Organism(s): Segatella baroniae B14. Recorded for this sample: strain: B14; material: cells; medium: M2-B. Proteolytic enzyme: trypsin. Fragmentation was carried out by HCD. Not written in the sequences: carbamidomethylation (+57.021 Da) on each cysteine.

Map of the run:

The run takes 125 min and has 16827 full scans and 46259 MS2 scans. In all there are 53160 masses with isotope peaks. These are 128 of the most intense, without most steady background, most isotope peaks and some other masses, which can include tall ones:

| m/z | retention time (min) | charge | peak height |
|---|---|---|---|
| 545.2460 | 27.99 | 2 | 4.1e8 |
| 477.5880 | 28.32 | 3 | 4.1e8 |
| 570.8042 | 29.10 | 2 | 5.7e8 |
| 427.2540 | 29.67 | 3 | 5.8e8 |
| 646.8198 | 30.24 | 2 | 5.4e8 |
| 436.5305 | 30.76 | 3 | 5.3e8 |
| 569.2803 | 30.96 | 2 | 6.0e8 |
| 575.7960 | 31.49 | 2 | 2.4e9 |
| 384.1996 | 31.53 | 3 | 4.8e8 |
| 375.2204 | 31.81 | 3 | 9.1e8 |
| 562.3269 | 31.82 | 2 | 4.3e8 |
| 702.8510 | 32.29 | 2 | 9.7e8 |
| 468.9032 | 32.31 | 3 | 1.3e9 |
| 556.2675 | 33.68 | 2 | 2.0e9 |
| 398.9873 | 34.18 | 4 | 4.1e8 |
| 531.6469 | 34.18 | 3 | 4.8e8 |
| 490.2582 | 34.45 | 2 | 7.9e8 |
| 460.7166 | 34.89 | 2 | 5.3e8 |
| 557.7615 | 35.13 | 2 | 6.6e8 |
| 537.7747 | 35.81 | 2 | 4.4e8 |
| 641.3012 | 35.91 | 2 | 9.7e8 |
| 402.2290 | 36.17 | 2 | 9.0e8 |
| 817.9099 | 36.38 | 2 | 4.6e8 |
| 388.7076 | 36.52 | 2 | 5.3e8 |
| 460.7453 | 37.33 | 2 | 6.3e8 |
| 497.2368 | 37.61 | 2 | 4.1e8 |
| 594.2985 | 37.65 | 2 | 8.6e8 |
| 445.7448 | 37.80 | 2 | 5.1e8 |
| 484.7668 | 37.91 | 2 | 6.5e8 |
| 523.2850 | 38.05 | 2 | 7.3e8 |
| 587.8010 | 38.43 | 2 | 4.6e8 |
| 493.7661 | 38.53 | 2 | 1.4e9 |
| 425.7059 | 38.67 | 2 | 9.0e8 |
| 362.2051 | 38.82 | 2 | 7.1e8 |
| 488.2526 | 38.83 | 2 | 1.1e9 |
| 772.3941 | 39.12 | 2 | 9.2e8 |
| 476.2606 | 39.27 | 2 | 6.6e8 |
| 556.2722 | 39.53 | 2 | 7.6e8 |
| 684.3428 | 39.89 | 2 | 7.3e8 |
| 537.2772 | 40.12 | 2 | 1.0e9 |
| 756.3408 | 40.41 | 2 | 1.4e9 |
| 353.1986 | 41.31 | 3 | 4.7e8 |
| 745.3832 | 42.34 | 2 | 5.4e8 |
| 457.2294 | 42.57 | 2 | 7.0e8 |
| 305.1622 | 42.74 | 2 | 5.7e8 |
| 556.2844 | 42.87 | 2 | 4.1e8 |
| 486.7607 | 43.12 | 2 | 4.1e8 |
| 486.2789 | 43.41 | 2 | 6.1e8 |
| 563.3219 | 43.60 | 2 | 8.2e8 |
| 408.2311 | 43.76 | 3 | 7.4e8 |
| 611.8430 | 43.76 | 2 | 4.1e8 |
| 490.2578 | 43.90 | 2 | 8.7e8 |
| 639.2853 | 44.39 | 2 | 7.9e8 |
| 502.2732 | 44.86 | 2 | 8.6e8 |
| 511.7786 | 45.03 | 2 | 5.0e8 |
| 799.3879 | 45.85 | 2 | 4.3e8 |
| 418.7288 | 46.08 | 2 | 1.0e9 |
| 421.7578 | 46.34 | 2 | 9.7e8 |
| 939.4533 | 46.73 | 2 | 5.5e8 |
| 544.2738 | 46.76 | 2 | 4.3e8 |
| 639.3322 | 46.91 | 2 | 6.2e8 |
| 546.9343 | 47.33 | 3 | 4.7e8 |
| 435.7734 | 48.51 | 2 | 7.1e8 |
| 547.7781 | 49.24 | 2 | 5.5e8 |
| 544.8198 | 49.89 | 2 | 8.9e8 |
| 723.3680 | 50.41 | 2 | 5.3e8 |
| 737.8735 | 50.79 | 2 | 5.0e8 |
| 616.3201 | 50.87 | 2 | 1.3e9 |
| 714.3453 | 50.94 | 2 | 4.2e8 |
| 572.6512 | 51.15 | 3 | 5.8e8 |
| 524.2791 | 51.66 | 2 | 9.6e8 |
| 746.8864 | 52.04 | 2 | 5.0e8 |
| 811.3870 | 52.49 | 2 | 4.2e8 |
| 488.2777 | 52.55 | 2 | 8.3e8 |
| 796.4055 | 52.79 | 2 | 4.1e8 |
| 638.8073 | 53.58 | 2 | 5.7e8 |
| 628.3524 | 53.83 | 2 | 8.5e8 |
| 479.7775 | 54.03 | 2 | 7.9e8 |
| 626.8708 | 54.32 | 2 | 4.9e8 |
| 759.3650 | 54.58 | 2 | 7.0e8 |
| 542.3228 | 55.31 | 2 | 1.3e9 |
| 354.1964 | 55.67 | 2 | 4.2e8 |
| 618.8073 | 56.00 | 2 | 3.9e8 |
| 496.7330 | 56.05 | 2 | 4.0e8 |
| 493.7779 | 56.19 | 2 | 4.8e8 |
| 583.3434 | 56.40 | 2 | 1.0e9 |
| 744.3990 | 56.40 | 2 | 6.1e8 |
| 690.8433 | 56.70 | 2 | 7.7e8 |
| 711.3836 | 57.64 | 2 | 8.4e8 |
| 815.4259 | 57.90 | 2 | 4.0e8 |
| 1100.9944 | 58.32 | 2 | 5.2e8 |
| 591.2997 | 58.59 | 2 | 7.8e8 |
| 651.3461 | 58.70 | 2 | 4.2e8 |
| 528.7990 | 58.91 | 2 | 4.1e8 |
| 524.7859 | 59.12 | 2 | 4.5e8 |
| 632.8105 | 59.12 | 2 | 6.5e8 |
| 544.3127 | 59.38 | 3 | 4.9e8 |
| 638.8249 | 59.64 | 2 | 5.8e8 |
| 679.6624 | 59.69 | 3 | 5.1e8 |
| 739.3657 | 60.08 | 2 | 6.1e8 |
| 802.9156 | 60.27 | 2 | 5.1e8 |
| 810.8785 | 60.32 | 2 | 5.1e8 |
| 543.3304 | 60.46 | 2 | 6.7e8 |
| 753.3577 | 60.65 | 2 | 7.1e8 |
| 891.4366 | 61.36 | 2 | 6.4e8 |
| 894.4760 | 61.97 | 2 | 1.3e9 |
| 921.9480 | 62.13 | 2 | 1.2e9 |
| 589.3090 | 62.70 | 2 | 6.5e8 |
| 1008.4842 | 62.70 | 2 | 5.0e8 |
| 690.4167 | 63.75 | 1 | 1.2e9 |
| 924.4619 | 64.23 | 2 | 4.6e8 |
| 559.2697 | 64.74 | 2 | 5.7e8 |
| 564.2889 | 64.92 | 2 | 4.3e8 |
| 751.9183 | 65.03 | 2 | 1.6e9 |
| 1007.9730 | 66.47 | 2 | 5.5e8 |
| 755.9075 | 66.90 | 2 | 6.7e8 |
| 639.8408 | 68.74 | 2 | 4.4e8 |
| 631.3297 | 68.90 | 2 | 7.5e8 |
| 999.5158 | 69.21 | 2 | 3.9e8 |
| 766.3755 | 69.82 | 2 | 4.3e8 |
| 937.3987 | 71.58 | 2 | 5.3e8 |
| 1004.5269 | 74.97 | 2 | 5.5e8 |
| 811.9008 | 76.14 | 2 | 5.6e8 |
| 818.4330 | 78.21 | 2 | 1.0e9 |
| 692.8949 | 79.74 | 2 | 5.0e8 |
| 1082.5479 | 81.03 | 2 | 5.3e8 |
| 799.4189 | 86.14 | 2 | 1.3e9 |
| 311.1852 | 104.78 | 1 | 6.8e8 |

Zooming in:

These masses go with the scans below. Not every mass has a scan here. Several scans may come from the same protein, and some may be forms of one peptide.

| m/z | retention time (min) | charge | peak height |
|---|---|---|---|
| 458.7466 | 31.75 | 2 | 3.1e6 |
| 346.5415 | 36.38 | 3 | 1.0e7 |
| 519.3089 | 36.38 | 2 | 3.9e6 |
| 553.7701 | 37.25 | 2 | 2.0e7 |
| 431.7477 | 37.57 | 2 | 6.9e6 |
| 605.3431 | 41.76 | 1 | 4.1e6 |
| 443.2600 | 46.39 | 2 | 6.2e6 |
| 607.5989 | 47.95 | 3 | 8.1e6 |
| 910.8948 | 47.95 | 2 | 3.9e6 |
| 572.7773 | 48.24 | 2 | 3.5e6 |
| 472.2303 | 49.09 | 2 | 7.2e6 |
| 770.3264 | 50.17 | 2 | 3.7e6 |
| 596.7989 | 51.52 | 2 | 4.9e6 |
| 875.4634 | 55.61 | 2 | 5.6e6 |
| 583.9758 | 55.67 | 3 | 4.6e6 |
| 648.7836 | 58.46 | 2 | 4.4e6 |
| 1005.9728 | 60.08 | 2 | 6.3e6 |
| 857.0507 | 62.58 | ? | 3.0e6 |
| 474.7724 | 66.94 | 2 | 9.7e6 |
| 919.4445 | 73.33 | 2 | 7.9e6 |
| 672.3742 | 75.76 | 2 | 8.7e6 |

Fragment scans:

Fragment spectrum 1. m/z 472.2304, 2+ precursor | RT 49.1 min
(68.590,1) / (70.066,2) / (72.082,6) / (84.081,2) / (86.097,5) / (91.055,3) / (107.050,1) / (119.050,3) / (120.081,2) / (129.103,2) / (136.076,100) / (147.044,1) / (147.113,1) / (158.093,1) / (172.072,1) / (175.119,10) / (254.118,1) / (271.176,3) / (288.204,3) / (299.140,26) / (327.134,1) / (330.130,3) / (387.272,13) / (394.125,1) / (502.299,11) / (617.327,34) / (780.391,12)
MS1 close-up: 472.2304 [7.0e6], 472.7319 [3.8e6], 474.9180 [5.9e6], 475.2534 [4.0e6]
Best hit: YYDDVLR
Match confidence: confident
From: Polyribonucleotide nucleotidyltransferase (pnp, D8DXI4, Segatella baroniae)
Annotation: 72.082 Imm-V, 86.097 Imm-L/I, 136.076 Imm-Y, 158.093 y1-NH3, 175.119 y1, 271.176 y2-NH3, 288.204 y2, 299.140 a2, 327.134 b2, 330.130 DDV internal, 387.272 y3, 394.125 YDD internal, 502.299 y4, 617.327 y5, 780.391 y6

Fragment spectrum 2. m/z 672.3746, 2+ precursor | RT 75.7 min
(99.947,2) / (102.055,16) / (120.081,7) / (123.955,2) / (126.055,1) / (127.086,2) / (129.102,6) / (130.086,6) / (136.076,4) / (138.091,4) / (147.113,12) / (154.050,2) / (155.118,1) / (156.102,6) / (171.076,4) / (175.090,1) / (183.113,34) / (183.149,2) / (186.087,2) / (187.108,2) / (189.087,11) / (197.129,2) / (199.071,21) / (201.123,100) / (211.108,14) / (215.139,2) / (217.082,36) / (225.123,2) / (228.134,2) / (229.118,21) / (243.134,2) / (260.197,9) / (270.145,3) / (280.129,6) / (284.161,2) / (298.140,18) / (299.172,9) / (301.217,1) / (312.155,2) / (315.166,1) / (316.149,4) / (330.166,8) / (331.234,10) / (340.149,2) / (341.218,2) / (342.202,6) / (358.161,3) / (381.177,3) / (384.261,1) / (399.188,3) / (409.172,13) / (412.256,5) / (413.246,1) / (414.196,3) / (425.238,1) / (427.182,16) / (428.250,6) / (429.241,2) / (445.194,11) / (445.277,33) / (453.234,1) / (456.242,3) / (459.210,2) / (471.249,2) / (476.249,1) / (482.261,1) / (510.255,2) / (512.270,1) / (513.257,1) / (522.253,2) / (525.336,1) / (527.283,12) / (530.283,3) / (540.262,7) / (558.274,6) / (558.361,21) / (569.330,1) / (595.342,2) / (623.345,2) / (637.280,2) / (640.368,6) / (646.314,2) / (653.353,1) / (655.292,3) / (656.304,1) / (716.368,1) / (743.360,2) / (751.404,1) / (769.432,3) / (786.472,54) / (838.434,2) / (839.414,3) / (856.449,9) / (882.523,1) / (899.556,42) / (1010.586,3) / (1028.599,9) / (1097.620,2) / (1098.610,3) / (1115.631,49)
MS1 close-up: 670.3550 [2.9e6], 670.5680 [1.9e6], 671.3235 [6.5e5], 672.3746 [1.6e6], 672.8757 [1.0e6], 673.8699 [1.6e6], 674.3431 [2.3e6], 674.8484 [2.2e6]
Best hit: EVSELDLINALK
Match confidence: confident
From: Polyribonucleotide nucleotidyltransferase (pnp, D8DXI4, Segatella baroniae)
Annotation: 102.055 a1, 129.102 y1-H2O, 130.086 y1-NH3, 147.113 y1, 186.087 NA internal, 187.108 VS internal, 189.087 SE-CO internal, 199.071 SE-H2O internal, 201.123 a2, 211.108 b2-H2O, 215.139 EL-CO internal, 217.082 SE internal, 225.123 EL-H2O internal, 228.134 IN internal, 229.118 b2, 243.134 EL internal, 260.197 y2, 298.140 b3-H2O, 299.172 INA internal, 312.155 SEL-H2O internal, 316.149 b3, 330.166 SEL internal, 331.234 y3, 340.149 ELD-H2O internal, 341.218 LIN internal, 342.202 LDL internal, 358.161 ELD internal, 412.256 LINA internal, 427.182 b4-H2O, 428.250 y4-NH3, 445.194 b4, 445.277 y4, 456.242 DLIN internal, 471.249 ELDL internal, 530.283 a5, 540.262 b5-H2O, 558.274 b5, 558.361 y5, 655.292 b6-H2O, 786.472 y7, 882.523 y8-NH3, 899.556 y8, 1010.586 y9-H2O, 1028.599 y9, 1097.620 y10-H2O, 1098.610 y10-NH3, 1115.631 y10

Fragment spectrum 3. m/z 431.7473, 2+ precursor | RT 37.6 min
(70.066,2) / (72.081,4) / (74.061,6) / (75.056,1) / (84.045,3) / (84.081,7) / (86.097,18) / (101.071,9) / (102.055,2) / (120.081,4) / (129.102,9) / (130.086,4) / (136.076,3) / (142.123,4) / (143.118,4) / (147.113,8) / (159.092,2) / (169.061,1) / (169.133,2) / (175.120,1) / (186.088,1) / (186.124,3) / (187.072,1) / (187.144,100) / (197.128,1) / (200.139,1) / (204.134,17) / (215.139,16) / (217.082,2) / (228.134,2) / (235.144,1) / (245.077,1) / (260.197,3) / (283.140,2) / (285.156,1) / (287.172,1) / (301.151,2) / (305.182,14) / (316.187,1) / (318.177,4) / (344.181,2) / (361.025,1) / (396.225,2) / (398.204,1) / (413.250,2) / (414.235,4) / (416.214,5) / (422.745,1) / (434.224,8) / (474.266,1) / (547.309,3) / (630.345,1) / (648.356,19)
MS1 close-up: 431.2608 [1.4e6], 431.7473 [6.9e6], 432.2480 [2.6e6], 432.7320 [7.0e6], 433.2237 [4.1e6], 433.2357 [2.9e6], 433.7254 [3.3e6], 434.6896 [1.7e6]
Best hit: TITIETGK
Match confidence: confident
From: Polyribonucleotide nucleotidyltransferase (pnp, D8DXI4, Segatella baroniae)
Annotation: 74.061 a1, 84.045 Imm-E-H2O, 84.081 Imm-K-NH3, 86.097 Imm-L/I, 102.055 Imm-E, 129.102 y1-H2O, 130.086 y1-NH3, 147.113 y1, 186.124 y2-H2O, 187.144 a2, 197.128 b2-H2O, 204.134 y2, 215.139 b2, 287.172 y3-H2O, 305.182 y3, 316.187 b3, 344.181 TIE internal, 416.214 y4-H2O, 422.745 parent-H2O++, 434.224 y4, 547.309 y5, 630.345 y6-H2O, 648.356 y6

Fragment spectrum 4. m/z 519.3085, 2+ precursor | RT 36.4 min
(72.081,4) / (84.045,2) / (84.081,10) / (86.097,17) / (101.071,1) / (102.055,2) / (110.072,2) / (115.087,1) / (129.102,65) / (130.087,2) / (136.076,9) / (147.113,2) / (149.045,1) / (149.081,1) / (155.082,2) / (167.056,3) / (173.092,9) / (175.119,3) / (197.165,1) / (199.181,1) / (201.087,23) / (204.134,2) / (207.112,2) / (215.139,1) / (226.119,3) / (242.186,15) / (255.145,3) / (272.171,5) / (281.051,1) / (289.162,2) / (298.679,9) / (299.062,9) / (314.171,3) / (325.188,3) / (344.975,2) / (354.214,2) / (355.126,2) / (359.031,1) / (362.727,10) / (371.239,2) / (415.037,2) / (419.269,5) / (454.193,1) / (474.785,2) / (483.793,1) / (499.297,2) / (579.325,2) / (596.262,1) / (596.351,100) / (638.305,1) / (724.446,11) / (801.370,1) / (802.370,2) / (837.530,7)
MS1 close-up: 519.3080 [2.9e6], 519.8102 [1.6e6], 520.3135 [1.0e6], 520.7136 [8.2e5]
Best hit: AELKPQVPR
Match confidence: confident
From: Polyribonucleotide nucleotidyltransferase (pnp, D8DXI4, Segatella baroniae)
Annotation: 72.081 Imm-V, 84.045 Imm-E-H2O, 84.081 Imm-K-NH3, 86.097 Imm-L/I, 101.071 Imm-Q, 102.055 Imm-E, 173.092 a2, 175.119 y1, 201.087 b2, 226.119 PQ internal, 242.186 LK internal, 255.145 y2-NH3, 272.171 y2, 298.679 y5++, 314.171 b3, 325.188 b6-H2O++, 354.214 y3-NH3, 362.727 y6++, 371.239 y3, 419.269 y7++, 474.785 y8-H2O++, 483.793 y8++, 499.297 y4, 579.325 y5-NH3, 596.351 y5, 724.446 y6, 837.530 y7

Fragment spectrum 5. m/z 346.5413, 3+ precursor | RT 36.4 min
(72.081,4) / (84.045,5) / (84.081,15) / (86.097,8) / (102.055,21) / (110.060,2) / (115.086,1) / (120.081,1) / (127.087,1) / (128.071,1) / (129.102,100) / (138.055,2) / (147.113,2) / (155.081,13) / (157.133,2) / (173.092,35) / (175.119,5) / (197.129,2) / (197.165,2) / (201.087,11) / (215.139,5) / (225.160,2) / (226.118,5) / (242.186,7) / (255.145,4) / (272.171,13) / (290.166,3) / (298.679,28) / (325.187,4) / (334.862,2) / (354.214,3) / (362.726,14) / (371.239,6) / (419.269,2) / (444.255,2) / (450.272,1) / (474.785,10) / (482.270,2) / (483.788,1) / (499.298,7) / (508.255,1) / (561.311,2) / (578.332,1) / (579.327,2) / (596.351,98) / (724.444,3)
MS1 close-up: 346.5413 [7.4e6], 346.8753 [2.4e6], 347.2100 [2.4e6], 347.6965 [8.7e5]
The same neutral mass as scan 4, at another charge and at about the same time. The peaks in common include scan 4's y3, y4, y5, y5++, y6, y6++, y7++ and y8++.
Best hit: AELKPQVPR
Match confidence: confident
From: Polyribonucleotide nucleotidyltransferase (pnp, D8DXI4, Segatella baroniae)
Annotation: 72.081 Imm-V, 84.045 Imm-E-H2O, 84.081 Imm-K-NH3, 86.097 Imm-L/I, 102.055 Imm-E, 173.092 a2, 175.119 y1, 197.129 VP internal, 201.087 b2, 226.118 PQ internal, 242.186 LK internal, 255.145 y2-NH3, 272.171 y2, 290.166 y5-NH3++, 298.679 y5++, 325.187 b6-H2O++, 354.214 y3-NH3, 362.726 y6++, 371.239 y3, 419.269 y7++, 474.785 y8-H2O++, 482.270 y4-NH3, 483.788 y8++, 499.298 y4, 579.327 y5-NH3, 596.351 y5, 724.444 y6

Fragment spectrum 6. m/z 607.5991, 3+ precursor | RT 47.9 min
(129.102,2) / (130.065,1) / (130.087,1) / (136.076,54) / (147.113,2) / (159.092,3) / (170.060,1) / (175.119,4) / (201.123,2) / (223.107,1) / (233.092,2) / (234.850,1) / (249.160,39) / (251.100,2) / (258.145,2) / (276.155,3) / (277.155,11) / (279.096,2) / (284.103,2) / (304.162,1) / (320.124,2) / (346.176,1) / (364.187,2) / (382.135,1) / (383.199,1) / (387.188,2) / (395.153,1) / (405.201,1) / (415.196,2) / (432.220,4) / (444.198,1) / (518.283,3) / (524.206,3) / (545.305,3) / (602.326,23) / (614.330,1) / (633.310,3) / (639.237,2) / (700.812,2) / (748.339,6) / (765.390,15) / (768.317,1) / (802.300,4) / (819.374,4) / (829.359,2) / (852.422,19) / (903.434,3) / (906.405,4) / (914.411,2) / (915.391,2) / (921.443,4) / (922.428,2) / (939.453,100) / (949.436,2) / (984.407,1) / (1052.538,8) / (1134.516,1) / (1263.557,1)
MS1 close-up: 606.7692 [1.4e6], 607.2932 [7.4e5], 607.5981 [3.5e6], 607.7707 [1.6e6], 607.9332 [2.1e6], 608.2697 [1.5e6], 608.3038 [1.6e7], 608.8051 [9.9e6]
Best hit: YDAAHEDLSADDLEEK
Match confidence: confident
From: Polyribonucleotide nucleotidyltransferase (pnp, D8DXI4, Segatella baroniae)
Annotation: 129.102 y1-H2O, 130.087 y1-NH3, 136.076 Imm-Y, 147.113 y1, 251.100 a2, 258.145 y2-H2O, 276.155 y2, 279.096 b2, 382.135 HED internal, 387.188 y3-H2O, 405.201 y3, 518.283 y4, 633.310 y5, 700.812 y12++, 748.339 y6, 802.300 b7, 819.374 y7, 829.359 y15++, 906.405 y8, 915.391 b8, 984.407 b9-H2O, 1134.516 y10, 1263.557 y11
Likely interfering peptide: YLSSYGIQER, charge 2, m/z 608.30; its peaks: 175.119 y1, 277.155 b2, 304.162 y2, 364.187 b3, 432.220 y3, 545.305 y4, 602.326 y5, 765.390 y6, 852.422 y7, 939.453 y8, 1052.538 y9

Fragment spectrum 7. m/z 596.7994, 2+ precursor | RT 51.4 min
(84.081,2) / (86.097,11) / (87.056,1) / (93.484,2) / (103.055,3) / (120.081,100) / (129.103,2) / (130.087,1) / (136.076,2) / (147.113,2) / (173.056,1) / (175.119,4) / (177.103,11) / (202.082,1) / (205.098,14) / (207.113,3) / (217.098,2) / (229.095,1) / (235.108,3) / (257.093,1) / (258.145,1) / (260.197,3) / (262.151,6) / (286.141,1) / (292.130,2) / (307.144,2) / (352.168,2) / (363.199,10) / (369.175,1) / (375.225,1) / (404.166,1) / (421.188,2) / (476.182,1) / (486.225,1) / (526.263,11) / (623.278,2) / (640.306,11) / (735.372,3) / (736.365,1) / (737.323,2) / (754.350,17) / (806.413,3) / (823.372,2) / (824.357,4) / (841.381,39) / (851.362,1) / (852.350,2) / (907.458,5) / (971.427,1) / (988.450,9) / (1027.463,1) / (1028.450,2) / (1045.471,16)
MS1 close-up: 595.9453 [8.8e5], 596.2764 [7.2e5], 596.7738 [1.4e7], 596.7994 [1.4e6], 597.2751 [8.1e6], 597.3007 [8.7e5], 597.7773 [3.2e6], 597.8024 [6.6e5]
Best hit: DGLTATQMDIK
Match confidence: fairly confident
From: Polyribonucleotide nucleotidyltransferase (pnp, D8DXI4, Segatella baroniae)
Annotation: 84.081 Imm-K-NH3, 86.097 Imm-L/I, 129.103 y1-H2O, 130.087 y1-NH3, 147.113 y1, 173.056 b2, 258.145 a3, 260.197 y2, 286.141 b3, 369.175 b4-H2O, 375.225 y3, 735.372 y6, 806.413 y7, 907.458 y8
Likely interfering peptide: FGFSNNYTSR, charge 2, m/z 596.77; its peaks: 175.119 y1, 205.098 b2, 262.151 y2, 352.168 b3, 363.199 y3, 526.263 y4, 640.306 y5, 754.350 y6, 841.381 y7, 988.450 y8, 1045.471 y9

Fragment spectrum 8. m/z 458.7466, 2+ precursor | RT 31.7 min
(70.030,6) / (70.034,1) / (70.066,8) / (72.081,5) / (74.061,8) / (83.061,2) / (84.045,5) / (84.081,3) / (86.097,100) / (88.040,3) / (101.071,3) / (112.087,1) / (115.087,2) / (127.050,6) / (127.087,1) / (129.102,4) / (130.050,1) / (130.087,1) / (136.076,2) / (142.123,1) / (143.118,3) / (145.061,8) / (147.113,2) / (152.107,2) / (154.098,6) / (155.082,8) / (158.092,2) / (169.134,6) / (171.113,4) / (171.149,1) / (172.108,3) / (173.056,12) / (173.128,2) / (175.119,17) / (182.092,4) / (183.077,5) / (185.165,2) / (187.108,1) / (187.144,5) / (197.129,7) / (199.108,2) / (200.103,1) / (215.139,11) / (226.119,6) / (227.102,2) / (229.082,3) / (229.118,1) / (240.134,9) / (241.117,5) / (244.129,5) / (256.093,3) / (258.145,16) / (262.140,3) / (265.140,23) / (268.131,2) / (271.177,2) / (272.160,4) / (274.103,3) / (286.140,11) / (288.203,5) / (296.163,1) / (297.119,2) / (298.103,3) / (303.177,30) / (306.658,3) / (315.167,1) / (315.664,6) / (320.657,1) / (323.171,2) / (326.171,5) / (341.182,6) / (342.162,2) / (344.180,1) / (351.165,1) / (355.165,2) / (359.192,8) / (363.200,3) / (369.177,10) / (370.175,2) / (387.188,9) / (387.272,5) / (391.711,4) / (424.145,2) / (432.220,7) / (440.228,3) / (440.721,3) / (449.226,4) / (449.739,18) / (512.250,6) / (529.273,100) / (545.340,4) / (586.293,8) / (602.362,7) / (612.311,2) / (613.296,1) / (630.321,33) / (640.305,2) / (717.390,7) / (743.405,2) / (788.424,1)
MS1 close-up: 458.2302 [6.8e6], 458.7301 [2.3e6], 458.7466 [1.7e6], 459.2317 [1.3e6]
Best hit: QADGSAVLR
Match confidence: confident
From: Polyribonucleotide nucleotidyltransferase (pnp, D8DXI4, Segatella baroniae)
Annotation: 72.081 Imm-V, 84.045 Imm-Q-NH3, 86.097 Imm-L/I, 88.040 Imm-D, 101.071 a1, 112.087 Imm-R-NH3, 158.092 y1-NH3, 172.108 a2, 175.119 y1, 182.092 b2-H2O, 183.077 b2-NH3, 200.103 b2, 240.134 SAV-H2O internal, 258.145 SAV internal, 271.177 y2-NH3, 288.203 y2, 297.119 b3-H2O, 298.103 b3-NH3, 315.167 GSAV internal, 387.272 y3, 449.739 parent-H2O++, 545.340 y5, 602.362 y6, 717.390 y7, 788.424 y8

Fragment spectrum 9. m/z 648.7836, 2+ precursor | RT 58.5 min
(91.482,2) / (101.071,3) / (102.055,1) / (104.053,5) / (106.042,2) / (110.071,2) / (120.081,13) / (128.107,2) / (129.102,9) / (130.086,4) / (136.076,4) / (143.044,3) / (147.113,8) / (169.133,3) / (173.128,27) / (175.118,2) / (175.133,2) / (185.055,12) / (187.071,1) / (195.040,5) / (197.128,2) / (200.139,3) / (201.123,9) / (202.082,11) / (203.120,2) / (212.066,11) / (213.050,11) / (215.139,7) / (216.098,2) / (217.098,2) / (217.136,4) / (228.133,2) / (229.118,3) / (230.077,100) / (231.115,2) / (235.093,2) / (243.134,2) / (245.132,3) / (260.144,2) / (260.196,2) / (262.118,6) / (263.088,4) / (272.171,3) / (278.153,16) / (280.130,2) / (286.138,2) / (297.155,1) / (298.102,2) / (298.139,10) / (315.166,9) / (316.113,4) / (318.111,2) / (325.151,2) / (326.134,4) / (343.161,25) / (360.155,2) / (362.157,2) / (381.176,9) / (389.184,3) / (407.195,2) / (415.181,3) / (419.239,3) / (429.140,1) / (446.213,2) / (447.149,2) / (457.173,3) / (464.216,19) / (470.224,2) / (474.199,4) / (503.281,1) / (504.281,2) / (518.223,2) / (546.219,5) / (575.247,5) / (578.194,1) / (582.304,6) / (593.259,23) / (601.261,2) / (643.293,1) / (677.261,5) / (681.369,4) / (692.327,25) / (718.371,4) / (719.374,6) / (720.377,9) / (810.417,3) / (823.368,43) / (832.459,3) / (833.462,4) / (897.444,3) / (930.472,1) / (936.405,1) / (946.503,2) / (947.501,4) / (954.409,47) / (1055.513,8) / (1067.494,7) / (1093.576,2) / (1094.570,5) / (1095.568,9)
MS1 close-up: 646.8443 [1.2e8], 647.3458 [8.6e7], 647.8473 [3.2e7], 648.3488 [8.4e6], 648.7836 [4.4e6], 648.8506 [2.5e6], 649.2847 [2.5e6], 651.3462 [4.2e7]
Best hit: DNIMMVEGEMK
Match confidence: confident
From: Polyribonucleotide nucleotidyltransferase (pnp, D8DXI4, Segatella baroniae)
Annotation: 102.055 Imm-E, 104.053 Imm-M, 129.102 y1-H2O, 130.086 y1-NH3, 147.113 y1, 187.071 EG internal, 200.139 NI-CO internal, 201.123 VE-CO internal, 202.082 a2, 203.120 MV-CO internal, 212.066 b2-H2O, 213.050 b2-NH3, 217.136 IM-CO internal, 228.133 NI internal, 229.118 VE internal, 230.077 b2, 231.115 MV internal, 235.093 MM-CO internal, 245.132 IM internal, 260.144 y2-H2O, 263.088 MM internal, 278.153 y2, 286.138 VEG internal, 298.102 EGE-H2O internal, 315.166 a3, 316.113 EGE internal, 318.111 GEM internal, 325.151 b3-H2O, 326.134 b3-NH3, 343.161 b3, 360.155 MVE internal, 362.157 MMV internal, 389.184 y3-H2O, 407.195 y3, 415.181 VEGE internal, 457.173 b4-NH3, 464.216 y4, 474.199 b4, 575.247 y5-H2O, 593.259 y5, 692.327 y6, 823.368 y7, 936.405 y8-H2O, 954.409 y8, 1067.494 y9

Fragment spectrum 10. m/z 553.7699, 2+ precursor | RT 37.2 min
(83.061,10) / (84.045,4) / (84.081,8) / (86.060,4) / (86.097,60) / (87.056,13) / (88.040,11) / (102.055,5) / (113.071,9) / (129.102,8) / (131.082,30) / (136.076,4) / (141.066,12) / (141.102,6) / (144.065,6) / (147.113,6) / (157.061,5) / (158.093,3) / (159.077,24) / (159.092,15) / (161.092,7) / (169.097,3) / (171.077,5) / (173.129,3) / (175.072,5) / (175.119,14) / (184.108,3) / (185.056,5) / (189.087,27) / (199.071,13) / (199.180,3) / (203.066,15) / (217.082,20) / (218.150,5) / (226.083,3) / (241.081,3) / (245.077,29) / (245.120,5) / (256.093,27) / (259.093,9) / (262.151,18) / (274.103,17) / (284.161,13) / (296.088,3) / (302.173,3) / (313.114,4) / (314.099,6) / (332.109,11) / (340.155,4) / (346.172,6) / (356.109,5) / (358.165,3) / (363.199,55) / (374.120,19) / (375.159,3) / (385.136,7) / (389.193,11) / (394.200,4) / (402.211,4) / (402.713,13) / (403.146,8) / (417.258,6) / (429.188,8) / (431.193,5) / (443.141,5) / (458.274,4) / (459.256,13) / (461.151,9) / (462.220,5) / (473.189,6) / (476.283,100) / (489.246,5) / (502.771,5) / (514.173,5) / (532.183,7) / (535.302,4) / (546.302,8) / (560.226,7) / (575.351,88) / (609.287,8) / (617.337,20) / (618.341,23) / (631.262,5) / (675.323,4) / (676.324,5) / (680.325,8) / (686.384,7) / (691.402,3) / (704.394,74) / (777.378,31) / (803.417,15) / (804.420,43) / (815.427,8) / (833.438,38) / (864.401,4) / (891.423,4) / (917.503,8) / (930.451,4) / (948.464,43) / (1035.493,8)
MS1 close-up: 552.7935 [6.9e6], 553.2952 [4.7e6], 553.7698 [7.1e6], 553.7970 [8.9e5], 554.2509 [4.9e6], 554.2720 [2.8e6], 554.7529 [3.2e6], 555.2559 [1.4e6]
Best hit: ASDEEVLTSR
Match confidence: confident
From: Polyribonucleotide nucleotidyltransferase (pnp, D8DXI4, Segatella baroniae)
Annotation: 84.045 Imm-E-H2O, 86.097 Imm-L/I, 88.040 Imm-D, 102.055 Imm-E, 131.082 a2, 141.066 b2-H2O, 158.093 y1-NH3, 159.077 b2, 161.092 TS-CO internal, 171.077 TS-H2O internal, 175.072 SD-CO internal, 175.119 y1, 185.056 SD-H2O internal, 189.087 TS internal, 203.066 SD internal, 241.081 EE-H2O internal, 245.077 DE internal, 256.093 b3-H2O, 259.093 EE internal, 262.151 y2, 274.103 b3, 284.161 LTS-H2O internal, 302.173 LTS internal, 314.099 SDE-H2O internal, 332.109 SDE internal, 346.172 y3-NH3, 356.109 DEE-H2O internal, 363.199 y3, 374.120 DEE internal, 385.136 b4-H2O, 403.146 b4, 458.274 y4-H2O, 459.256 y4-NH3, 461.151 SDEE internal, 473.189 DEEV internal, 476.283 y4, 514.173 b5-H2O, 532.183 b5, 575.351 y5, 631.262 b6, 686.384 y6-H2O, 704.394 y6, 815.427 y7-H2O, 833.438 y7, 930.451 y8-H2O, 948.464 y8, 1035.493 y9
Likely interfering peptide: DTNPAFDEAK, charge 2, m/z 554.25; its peaks: 147.113 y1, 217.082 b2, 218.150 y2, 462.220 y4, 609.287 y5, 680.325 y6, 777.378 y7, 891.423 y8

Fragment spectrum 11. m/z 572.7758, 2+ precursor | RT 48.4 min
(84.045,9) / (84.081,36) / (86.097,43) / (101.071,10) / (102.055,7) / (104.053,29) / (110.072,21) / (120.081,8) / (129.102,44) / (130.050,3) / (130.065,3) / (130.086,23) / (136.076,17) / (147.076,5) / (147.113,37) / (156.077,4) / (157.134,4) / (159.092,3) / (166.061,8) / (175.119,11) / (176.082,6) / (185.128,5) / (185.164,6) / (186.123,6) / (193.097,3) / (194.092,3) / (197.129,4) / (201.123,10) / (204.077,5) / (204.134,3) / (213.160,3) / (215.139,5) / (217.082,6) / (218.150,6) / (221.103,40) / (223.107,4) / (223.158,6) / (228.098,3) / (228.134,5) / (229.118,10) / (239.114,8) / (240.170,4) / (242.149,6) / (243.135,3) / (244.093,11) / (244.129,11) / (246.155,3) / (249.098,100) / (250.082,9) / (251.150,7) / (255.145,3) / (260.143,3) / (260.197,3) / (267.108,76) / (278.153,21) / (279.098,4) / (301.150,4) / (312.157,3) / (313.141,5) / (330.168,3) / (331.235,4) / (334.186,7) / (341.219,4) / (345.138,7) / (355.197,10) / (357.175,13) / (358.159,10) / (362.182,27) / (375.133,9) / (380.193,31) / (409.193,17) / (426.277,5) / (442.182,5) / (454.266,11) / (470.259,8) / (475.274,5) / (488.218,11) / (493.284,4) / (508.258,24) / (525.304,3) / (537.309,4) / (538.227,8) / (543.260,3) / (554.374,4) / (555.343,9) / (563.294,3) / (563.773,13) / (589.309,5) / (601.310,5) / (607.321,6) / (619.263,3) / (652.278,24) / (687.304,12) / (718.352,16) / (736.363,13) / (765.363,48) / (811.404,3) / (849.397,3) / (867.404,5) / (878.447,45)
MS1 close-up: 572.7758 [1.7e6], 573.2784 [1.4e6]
Best hit: EHILNEMMK
Match confidence: confident
From: Polyribonucleotide nucleotidyltransferase (pnp, D8DXI4, Segatella baroniae)
Annotation: 84.045 Imm-E-H2O, 84.081 Imm-K-NH3, 86.097 Imm-L/I, 102.055 a1, 104.053 Imm-M, 110.072 Imm-H, 129.102 y1-H2O, 130.086 y1-NH3, 147.113 y1, 228.134 LN internal, 239.114 a2, 244.093 NE internal, 249.098 b2-H2O, 251.150 HI internal, 260.143 y2-H2O, 267.108 b2, 278.153 y2, 341.219 ILN internal, 357.175 LNE internal, 362.182 b3-H2O, 375.133 NEM internal, 380.193 b3, 409.193 y3, 470.259 ILNE internal, 488.218 LNEM internal, 508.258 y8++, 563.773 parent-H2O++, 589.309 b5-H2O, 607.321 b5, 652.278 y5, 718.352 b6-H2O, 736.363 b6, 765.363 y6, 849.397 b7-H2O, 867.404 b7, 878.447 y7

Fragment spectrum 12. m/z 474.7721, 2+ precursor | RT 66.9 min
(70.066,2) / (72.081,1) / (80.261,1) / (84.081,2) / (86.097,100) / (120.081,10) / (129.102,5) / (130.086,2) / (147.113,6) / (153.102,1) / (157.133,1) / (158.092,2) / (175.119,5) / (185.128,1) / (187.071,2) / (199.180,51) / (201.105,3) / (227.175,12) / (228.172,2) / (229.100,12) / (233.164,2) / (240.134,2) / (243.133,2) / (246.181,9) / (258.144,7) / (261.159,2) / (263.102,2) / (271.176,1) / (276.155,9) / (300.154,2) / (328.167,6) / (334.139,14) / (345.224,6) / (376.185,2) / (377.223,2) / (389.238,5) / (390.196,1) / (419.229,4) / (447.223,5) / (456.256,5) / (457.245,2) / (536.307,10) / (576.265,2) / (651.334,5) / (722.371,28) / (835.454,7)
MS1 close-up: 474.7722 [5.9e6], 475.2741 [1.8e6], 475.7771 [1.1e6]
Best hit: LLADFLEK
Match confidence: confident
From: Polyribonucleotide nucleotidyltransferase (pnp, D8DXI4, Segatella baroniae)
Annotation: 84.081 Imm-K-NH3, 86.097 Imm-L/I, 120.081 Imm-F, 129.102 y1-H2O, 130.086 y1-NH3, 147.113 y1, 157.133 LA-CO internal, 185.128 LA internal, 187.071 AD internal, 199.180 a2, 227.175 b2, 233.164 FL-CO internal, 243.133 LE internal, 258.144 y2-H2O, 261.159 FL internal, 263.102 DF internal, 276.155 y2, 300.154 LAD internal, 334.139 ADF internal, 376.185 DFL internal, 389.238 y3, 447.223 LADF internal, 536.307 y4, 651.334 y5, 722.371 y6, 835.454 y7

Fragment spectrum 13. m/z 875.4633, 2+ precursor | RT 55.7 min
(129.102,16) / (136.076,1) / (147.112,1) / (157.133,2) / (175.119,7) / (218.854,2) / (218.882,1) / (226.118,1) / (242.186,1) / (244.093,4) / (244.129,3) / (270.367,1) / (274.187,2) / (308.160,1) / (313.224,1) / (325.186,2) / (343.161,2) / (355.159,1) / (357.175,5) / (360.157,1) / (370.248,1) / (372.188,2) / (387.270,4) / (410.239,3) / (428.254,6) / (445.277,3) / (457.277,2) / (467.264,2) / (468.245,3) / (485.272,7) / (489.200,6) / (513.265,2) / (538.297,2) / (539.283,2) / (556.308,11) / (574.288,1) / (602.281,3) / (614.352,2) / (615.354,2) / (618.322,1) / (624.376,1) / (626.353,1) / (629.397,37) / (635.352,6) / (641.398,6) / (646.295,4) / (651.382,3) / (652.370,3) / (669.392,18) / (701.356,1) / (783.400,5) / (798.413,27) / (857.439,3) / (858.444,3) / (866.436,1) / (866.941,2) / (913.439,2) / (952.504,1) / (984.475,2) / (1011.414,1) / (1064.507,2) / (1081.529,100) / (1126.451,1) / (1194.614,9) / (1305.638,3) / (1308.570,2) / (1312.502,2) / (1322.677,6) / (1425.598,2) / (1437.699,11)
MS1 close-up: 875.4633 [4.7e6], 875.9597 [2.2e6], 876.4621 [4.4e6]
Best hit: ALKDQIPADYPYTVR
Match confidence: confident
From: Polyribonucleotide nucleotidyltransferase (pnp, D8DXI4, Segatella baroniae)
Annotation: 136.076 Imm-Y, 157.133 a2, 175.119 y1, 242.186 LK internal, 244.093 DQ internal, 244.129 KD internal, 274.187 y2, 313.224 b3, 357.175 DQI internal, 372.188 KDQ internal, 410.239 b4-H2O, 428.254 b4, 468.245 b9-NH3++, 485.272 LKDQ internal, 538.297 y4, 539.283 b5-NH3, 556.308 b5, 618.322 y5-NH3, 635.352 y5, 641.398 a6, 651.382 b6-H2O, 652.370 b6-NH3, 669.392 b6, 783.400 y13++, 798.413 y6, 866.941 parent-NH3++, 913.439 y7, 952.504 b9, 984.475 y8, 1064.507 y9-NH3, 1081.529 y9, 1194.614 y10, 1305.638 y11-NH3, 1322.677 y11, 1437.699 y12

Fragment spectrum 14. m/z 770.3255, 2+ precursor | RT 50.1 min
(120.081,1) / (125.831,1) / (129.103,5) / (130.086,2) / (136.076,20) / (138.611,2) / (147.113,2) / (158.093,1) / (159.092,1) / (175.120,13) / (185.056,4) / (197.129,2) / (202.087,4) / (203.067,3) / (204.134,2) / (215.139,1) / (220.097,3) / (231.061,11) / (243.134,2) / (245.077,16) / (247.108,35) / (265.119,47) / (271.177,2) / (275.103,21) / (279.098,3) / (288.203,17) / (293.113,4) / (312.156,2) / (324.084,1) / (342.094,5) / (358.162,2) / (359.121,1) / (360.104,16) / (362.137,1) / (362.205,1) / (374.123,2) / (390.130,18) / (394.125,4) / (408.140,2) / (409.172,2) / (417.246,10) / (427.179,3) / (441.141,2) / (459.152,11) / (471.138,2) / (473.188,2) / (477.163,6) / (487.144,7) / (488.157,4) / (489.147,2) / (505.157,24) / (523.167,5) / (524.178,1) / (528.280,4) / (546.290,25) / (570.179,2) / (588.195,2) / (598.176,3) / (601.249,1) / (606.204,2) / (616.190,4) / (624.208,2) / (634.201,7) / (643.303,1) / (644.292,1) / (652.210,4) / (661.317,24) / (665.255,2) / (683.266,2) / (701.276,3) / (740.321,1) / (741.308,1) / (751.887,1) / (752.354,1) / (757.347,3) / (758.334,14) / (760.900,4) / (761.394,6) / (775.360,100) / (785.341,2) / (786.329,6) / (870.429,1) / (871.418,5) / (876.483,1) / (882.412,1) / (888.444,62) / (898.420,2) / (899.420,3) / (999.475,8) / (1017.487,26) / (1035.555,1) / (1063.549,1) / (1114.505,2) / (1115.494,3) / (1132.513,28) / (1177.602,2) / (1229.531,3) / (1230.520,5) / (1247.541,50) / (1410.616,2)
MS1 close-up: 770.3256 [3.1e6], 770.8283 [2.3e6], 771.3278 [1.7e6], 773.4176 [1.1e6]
Best hit: EYDDEINDEELR
Match confidence: confident
From: Polyribonucleotide nucleotidyltransferase (pnp, D8DXI4, Segatella baroniae)
Annotation: 136.076 Imm-Y, 158.093 y1-NH3, 175.120 y1, 203.067 DD-CO internal, 215.139 EI-CO internal, 231.061 DD internal, 243.134 EI internal, 245.077 DE internal, 265.119 a2, 271.177 y2-NH3, 275.103 b2-H2O, 279.098 YD internal, 288.203 y2, 293.113 b2, 342.094 DDE-H2O internal, 358.162 DEI internal, 359.121 NDE internal, 360.104 DDE internal, 374.123 DEE internal, 390.130 b3-H2O, 394.125 YDD internal, 408.140 b3, 417.246 y3, 473.188 DDEI internal, 505.157 b4-H2O, 523.167 b4, 528.280 y4-H2O, 546.290 y4, 634.201 b5-H2O, 643.303 y5-H2O, 644.292 y5-NH3, 652.210 b5, 661.317 y5, 757.347 y6-H2O, 758.334 y6-NH3, 775.360 y6, 870.429 y7-H2O, 871.418 y7-NH3, 888.444 y7, 999.475 y8-H2O, 1017.487 y8, 1114.505 y9-H2O, 1115.494 y9-NH3, 1132.513 y9, 1229.531 y10-H2O, 1230.520 y10-NH3, 1247.541 y10, 1410.616 y11

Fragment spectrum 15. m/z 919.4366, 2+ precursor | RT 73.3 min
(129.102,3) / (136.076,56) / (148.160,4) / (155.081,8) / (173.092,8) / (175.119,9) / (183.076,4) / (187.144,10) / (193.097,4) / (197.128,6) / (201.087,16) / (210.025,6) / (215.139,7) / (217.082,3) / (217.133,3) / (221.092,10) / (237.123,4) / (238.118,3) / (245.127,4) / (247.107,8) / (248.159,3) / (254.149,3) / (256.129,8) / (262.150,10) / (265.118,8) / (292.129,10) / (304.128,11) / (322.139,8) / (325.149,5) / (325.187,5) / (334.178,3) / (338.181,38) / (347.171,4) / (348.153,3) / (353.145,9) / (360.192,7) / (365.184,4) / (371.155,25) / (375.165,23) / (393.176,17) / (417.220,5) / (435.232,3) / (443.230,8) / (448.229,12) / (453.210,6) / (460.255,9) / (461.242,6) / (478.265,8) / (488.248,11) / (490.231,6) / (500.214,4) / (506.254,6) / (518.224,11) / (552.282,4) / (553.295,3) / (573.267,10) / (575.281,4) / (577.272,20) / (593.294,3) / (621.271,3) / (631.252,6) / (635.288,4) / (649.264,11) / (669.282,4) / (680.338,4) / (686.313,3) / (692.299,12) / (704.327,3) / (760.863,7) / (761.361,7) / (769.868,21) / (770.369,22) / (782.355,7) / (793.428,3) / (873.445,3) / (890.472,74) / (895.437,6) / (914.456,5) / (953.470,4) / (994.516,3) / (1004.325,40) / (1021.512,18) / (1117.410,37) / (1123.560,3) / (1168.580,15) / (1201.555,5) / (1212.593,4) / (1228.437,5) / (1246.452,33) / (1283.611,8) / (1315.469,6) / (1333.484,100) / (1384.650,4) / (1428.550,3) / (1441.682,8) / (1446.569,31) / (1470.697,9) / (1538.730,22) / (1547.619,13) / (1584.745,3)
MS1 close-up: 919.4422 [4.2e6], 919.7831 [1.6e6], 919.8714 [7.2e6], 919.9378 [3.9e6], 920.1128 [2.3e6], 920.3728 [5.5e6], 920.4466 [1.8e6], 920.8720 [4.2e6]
Best hit: EAVPGTDFMPLQVDYR
Match confidence: fairly confident
From: Polyribonucleotide nucleotidyltransferase (pnp, D8DXI4, Segatella baroniae)
Annotation: 136.076 Imm-Y, 173.092 a2, 175.119 y1, 183.076 b2-H2O, 201.087 b2, 238.118 PGT-H2O internal, 254.149 VPG internal, 256.129 PGT internal, 325.187 AVPG internal, 338.181 y2, 371.155 PGTD internal, 453.210 y3, 518.224 PGTDF internal, 552.282 y4, 553.295 PLQVD internal, 649.264 PGTDFM internal, 680.338 y5, 760.863 y13-H2O++, 761.361 y13-NH3++, 769.868 y13++, 770.369 y13++ isotope, 873.445 y7-NH3, 890.472 y7, 1021.512 y8, 1168.580 y9, 1283.611 y10, 1384.650 y11, 1441.682 y12, 1538.730 y13
Likely interfering peptide: YGITGTTEVLHNPSYEVLFEEETK, charge 3, m/z 919.44; its peaks: 221.092 b2, 248.159 y2, 334.178 b3, 593.294 b6, 635.288 y5, 782.355 y6, 895.437 y7, 1470.697 y12, 1584.745 y13

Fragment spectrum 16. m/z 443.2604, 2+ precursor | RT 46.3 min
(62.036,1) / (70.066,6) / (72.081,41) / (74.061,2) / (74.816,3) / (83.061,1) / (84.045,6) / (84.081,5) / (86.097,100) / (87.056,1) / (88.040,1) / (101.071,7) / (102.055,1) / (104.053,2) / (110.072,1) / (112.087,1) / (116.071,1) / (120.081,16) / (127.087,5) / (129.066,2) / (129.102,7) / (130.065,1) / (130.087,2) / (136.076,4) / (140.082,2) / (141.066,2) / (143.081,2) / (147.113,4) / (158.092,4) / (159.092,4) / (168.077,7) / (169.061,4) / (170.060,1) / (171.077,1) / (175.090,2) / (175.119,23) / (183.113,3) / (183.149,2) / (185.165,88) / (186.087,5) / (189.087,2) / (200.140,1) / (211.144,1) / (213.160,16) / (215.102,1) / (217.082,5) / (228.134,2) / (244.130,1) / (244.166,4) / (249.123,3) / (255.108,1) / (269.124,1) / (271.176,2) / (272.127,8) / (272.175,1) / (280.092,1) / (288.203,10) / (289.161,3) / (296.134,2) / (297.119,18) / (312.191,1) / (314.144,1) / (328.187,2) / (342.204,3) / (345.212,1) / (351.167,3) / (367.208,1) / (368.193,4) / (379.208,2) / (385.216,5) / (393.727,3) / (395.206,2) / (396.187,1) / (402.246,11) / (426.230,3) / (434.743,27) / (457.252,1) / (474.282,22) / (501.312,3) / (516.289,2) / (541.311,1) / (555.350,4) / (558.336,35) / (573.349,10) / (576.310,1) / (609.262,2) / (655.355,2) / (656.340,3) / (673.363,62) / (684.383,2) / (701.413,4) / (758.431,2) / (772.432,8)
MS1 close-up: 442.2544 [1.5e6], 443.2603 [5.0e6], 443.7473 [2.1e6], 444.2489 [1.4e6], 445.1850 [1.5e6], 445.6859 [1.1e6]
Best hit: LVDGVLNR
Match confidence: confident
From: Polyribonucleotide nucleotidyltransferase (pnp, D8DXI4, Segatella baroniae)
Annotation: 72.081 Imm-V, 86.097 Imm-L/I, 87.056 Imm-N, 88.040 Imm-D, 112.087 Imm-R-NH3, 158.092 y1-NH3, 175.119 y1, 185.165 a2, 200.140 LN-CO internal, 213.160 b2, 215.102 VD internal, 228.134 LN internal, 289.161 y2, 328.187 b3, 385.216 y3-NH3, 402.246 y3, 434.743 parent-NH3++, 501.312 y4, 541.311 y5-NH3, 558.336 y5, 655.355 y6-H2O, 656.340 y6-NH3, 673.363 y6, 772.432 y7
Likely interfering peptide: QGQVWIR, charge 2, m/z 443.75; its peaks: 186.087 b2, 288.203 y2, 314.144 b3, 474.282 y3, 573.349 y4, 701.413 y5, 758.431 y6

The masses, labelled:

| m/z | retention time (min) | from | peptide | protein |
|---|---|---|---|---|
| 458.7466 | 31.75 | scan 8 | QADGSAVLR | pnp |
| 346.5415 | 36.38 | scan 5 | AELKPQVPR | pnp |
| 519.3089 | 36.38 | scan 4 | AELKPQVPR | pnp |
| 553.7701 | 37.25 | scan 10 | ASDEEVLTSR | pnp |
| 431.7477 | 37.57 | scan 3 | TITIETGK | pnp |
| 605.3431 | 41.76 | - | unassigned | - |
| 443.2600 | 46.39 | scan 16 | LVDGVLNR | pnp |
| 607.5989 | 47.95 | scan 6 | YDAAHEDLSADDLEEK | pnp |
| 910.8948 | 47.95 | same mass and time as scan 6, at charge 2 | YDAAHEDLSADDLEEK | pnp |
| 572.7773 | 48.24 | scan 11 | EHILNEMMK | pnp |
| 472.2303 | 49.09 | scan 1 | YYDDVLR | pnp |
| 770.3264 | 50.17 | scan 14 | EYDDEINDEELR | pnp |
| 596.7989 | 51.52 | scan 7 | DGLTATQMDIK | pnp |
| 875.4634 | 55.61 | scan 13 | ALKDQIPADYPYTVR | pnp |
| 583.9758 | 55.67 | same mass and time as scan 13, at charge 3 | ALKDQIPADYPYTVR | pnp |
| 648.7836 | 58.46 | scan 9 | DNIMMVEGEMK | pnp |
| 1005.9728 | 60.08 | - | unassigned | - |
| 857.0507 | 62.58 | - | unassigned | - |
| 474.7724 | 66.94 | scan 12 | LLADFLEK | pnp |
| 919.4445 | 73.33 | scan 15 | EAVPGTDFMPLQVDYR | pnp |
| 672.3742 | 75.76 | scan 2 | EVSELDLINALK | pnp |

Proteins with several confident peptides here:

- Scans 1, 2, 3, 4, 5, 6, 7, 8, 9, 10, 11, 12, 13, 14, 15 and 16: 15 peptides of Polyribonucleotide nucleotidyltransferase (pnp, D8DXI4, Segatella baroniae). These scans cover residues 6-13, 17-25, 40-55, 75-84, 175-197, 224-235, 266-289, 296-302, 364-371, 410-424, 500-510, 531-539 and 546-554 of its 739 residues.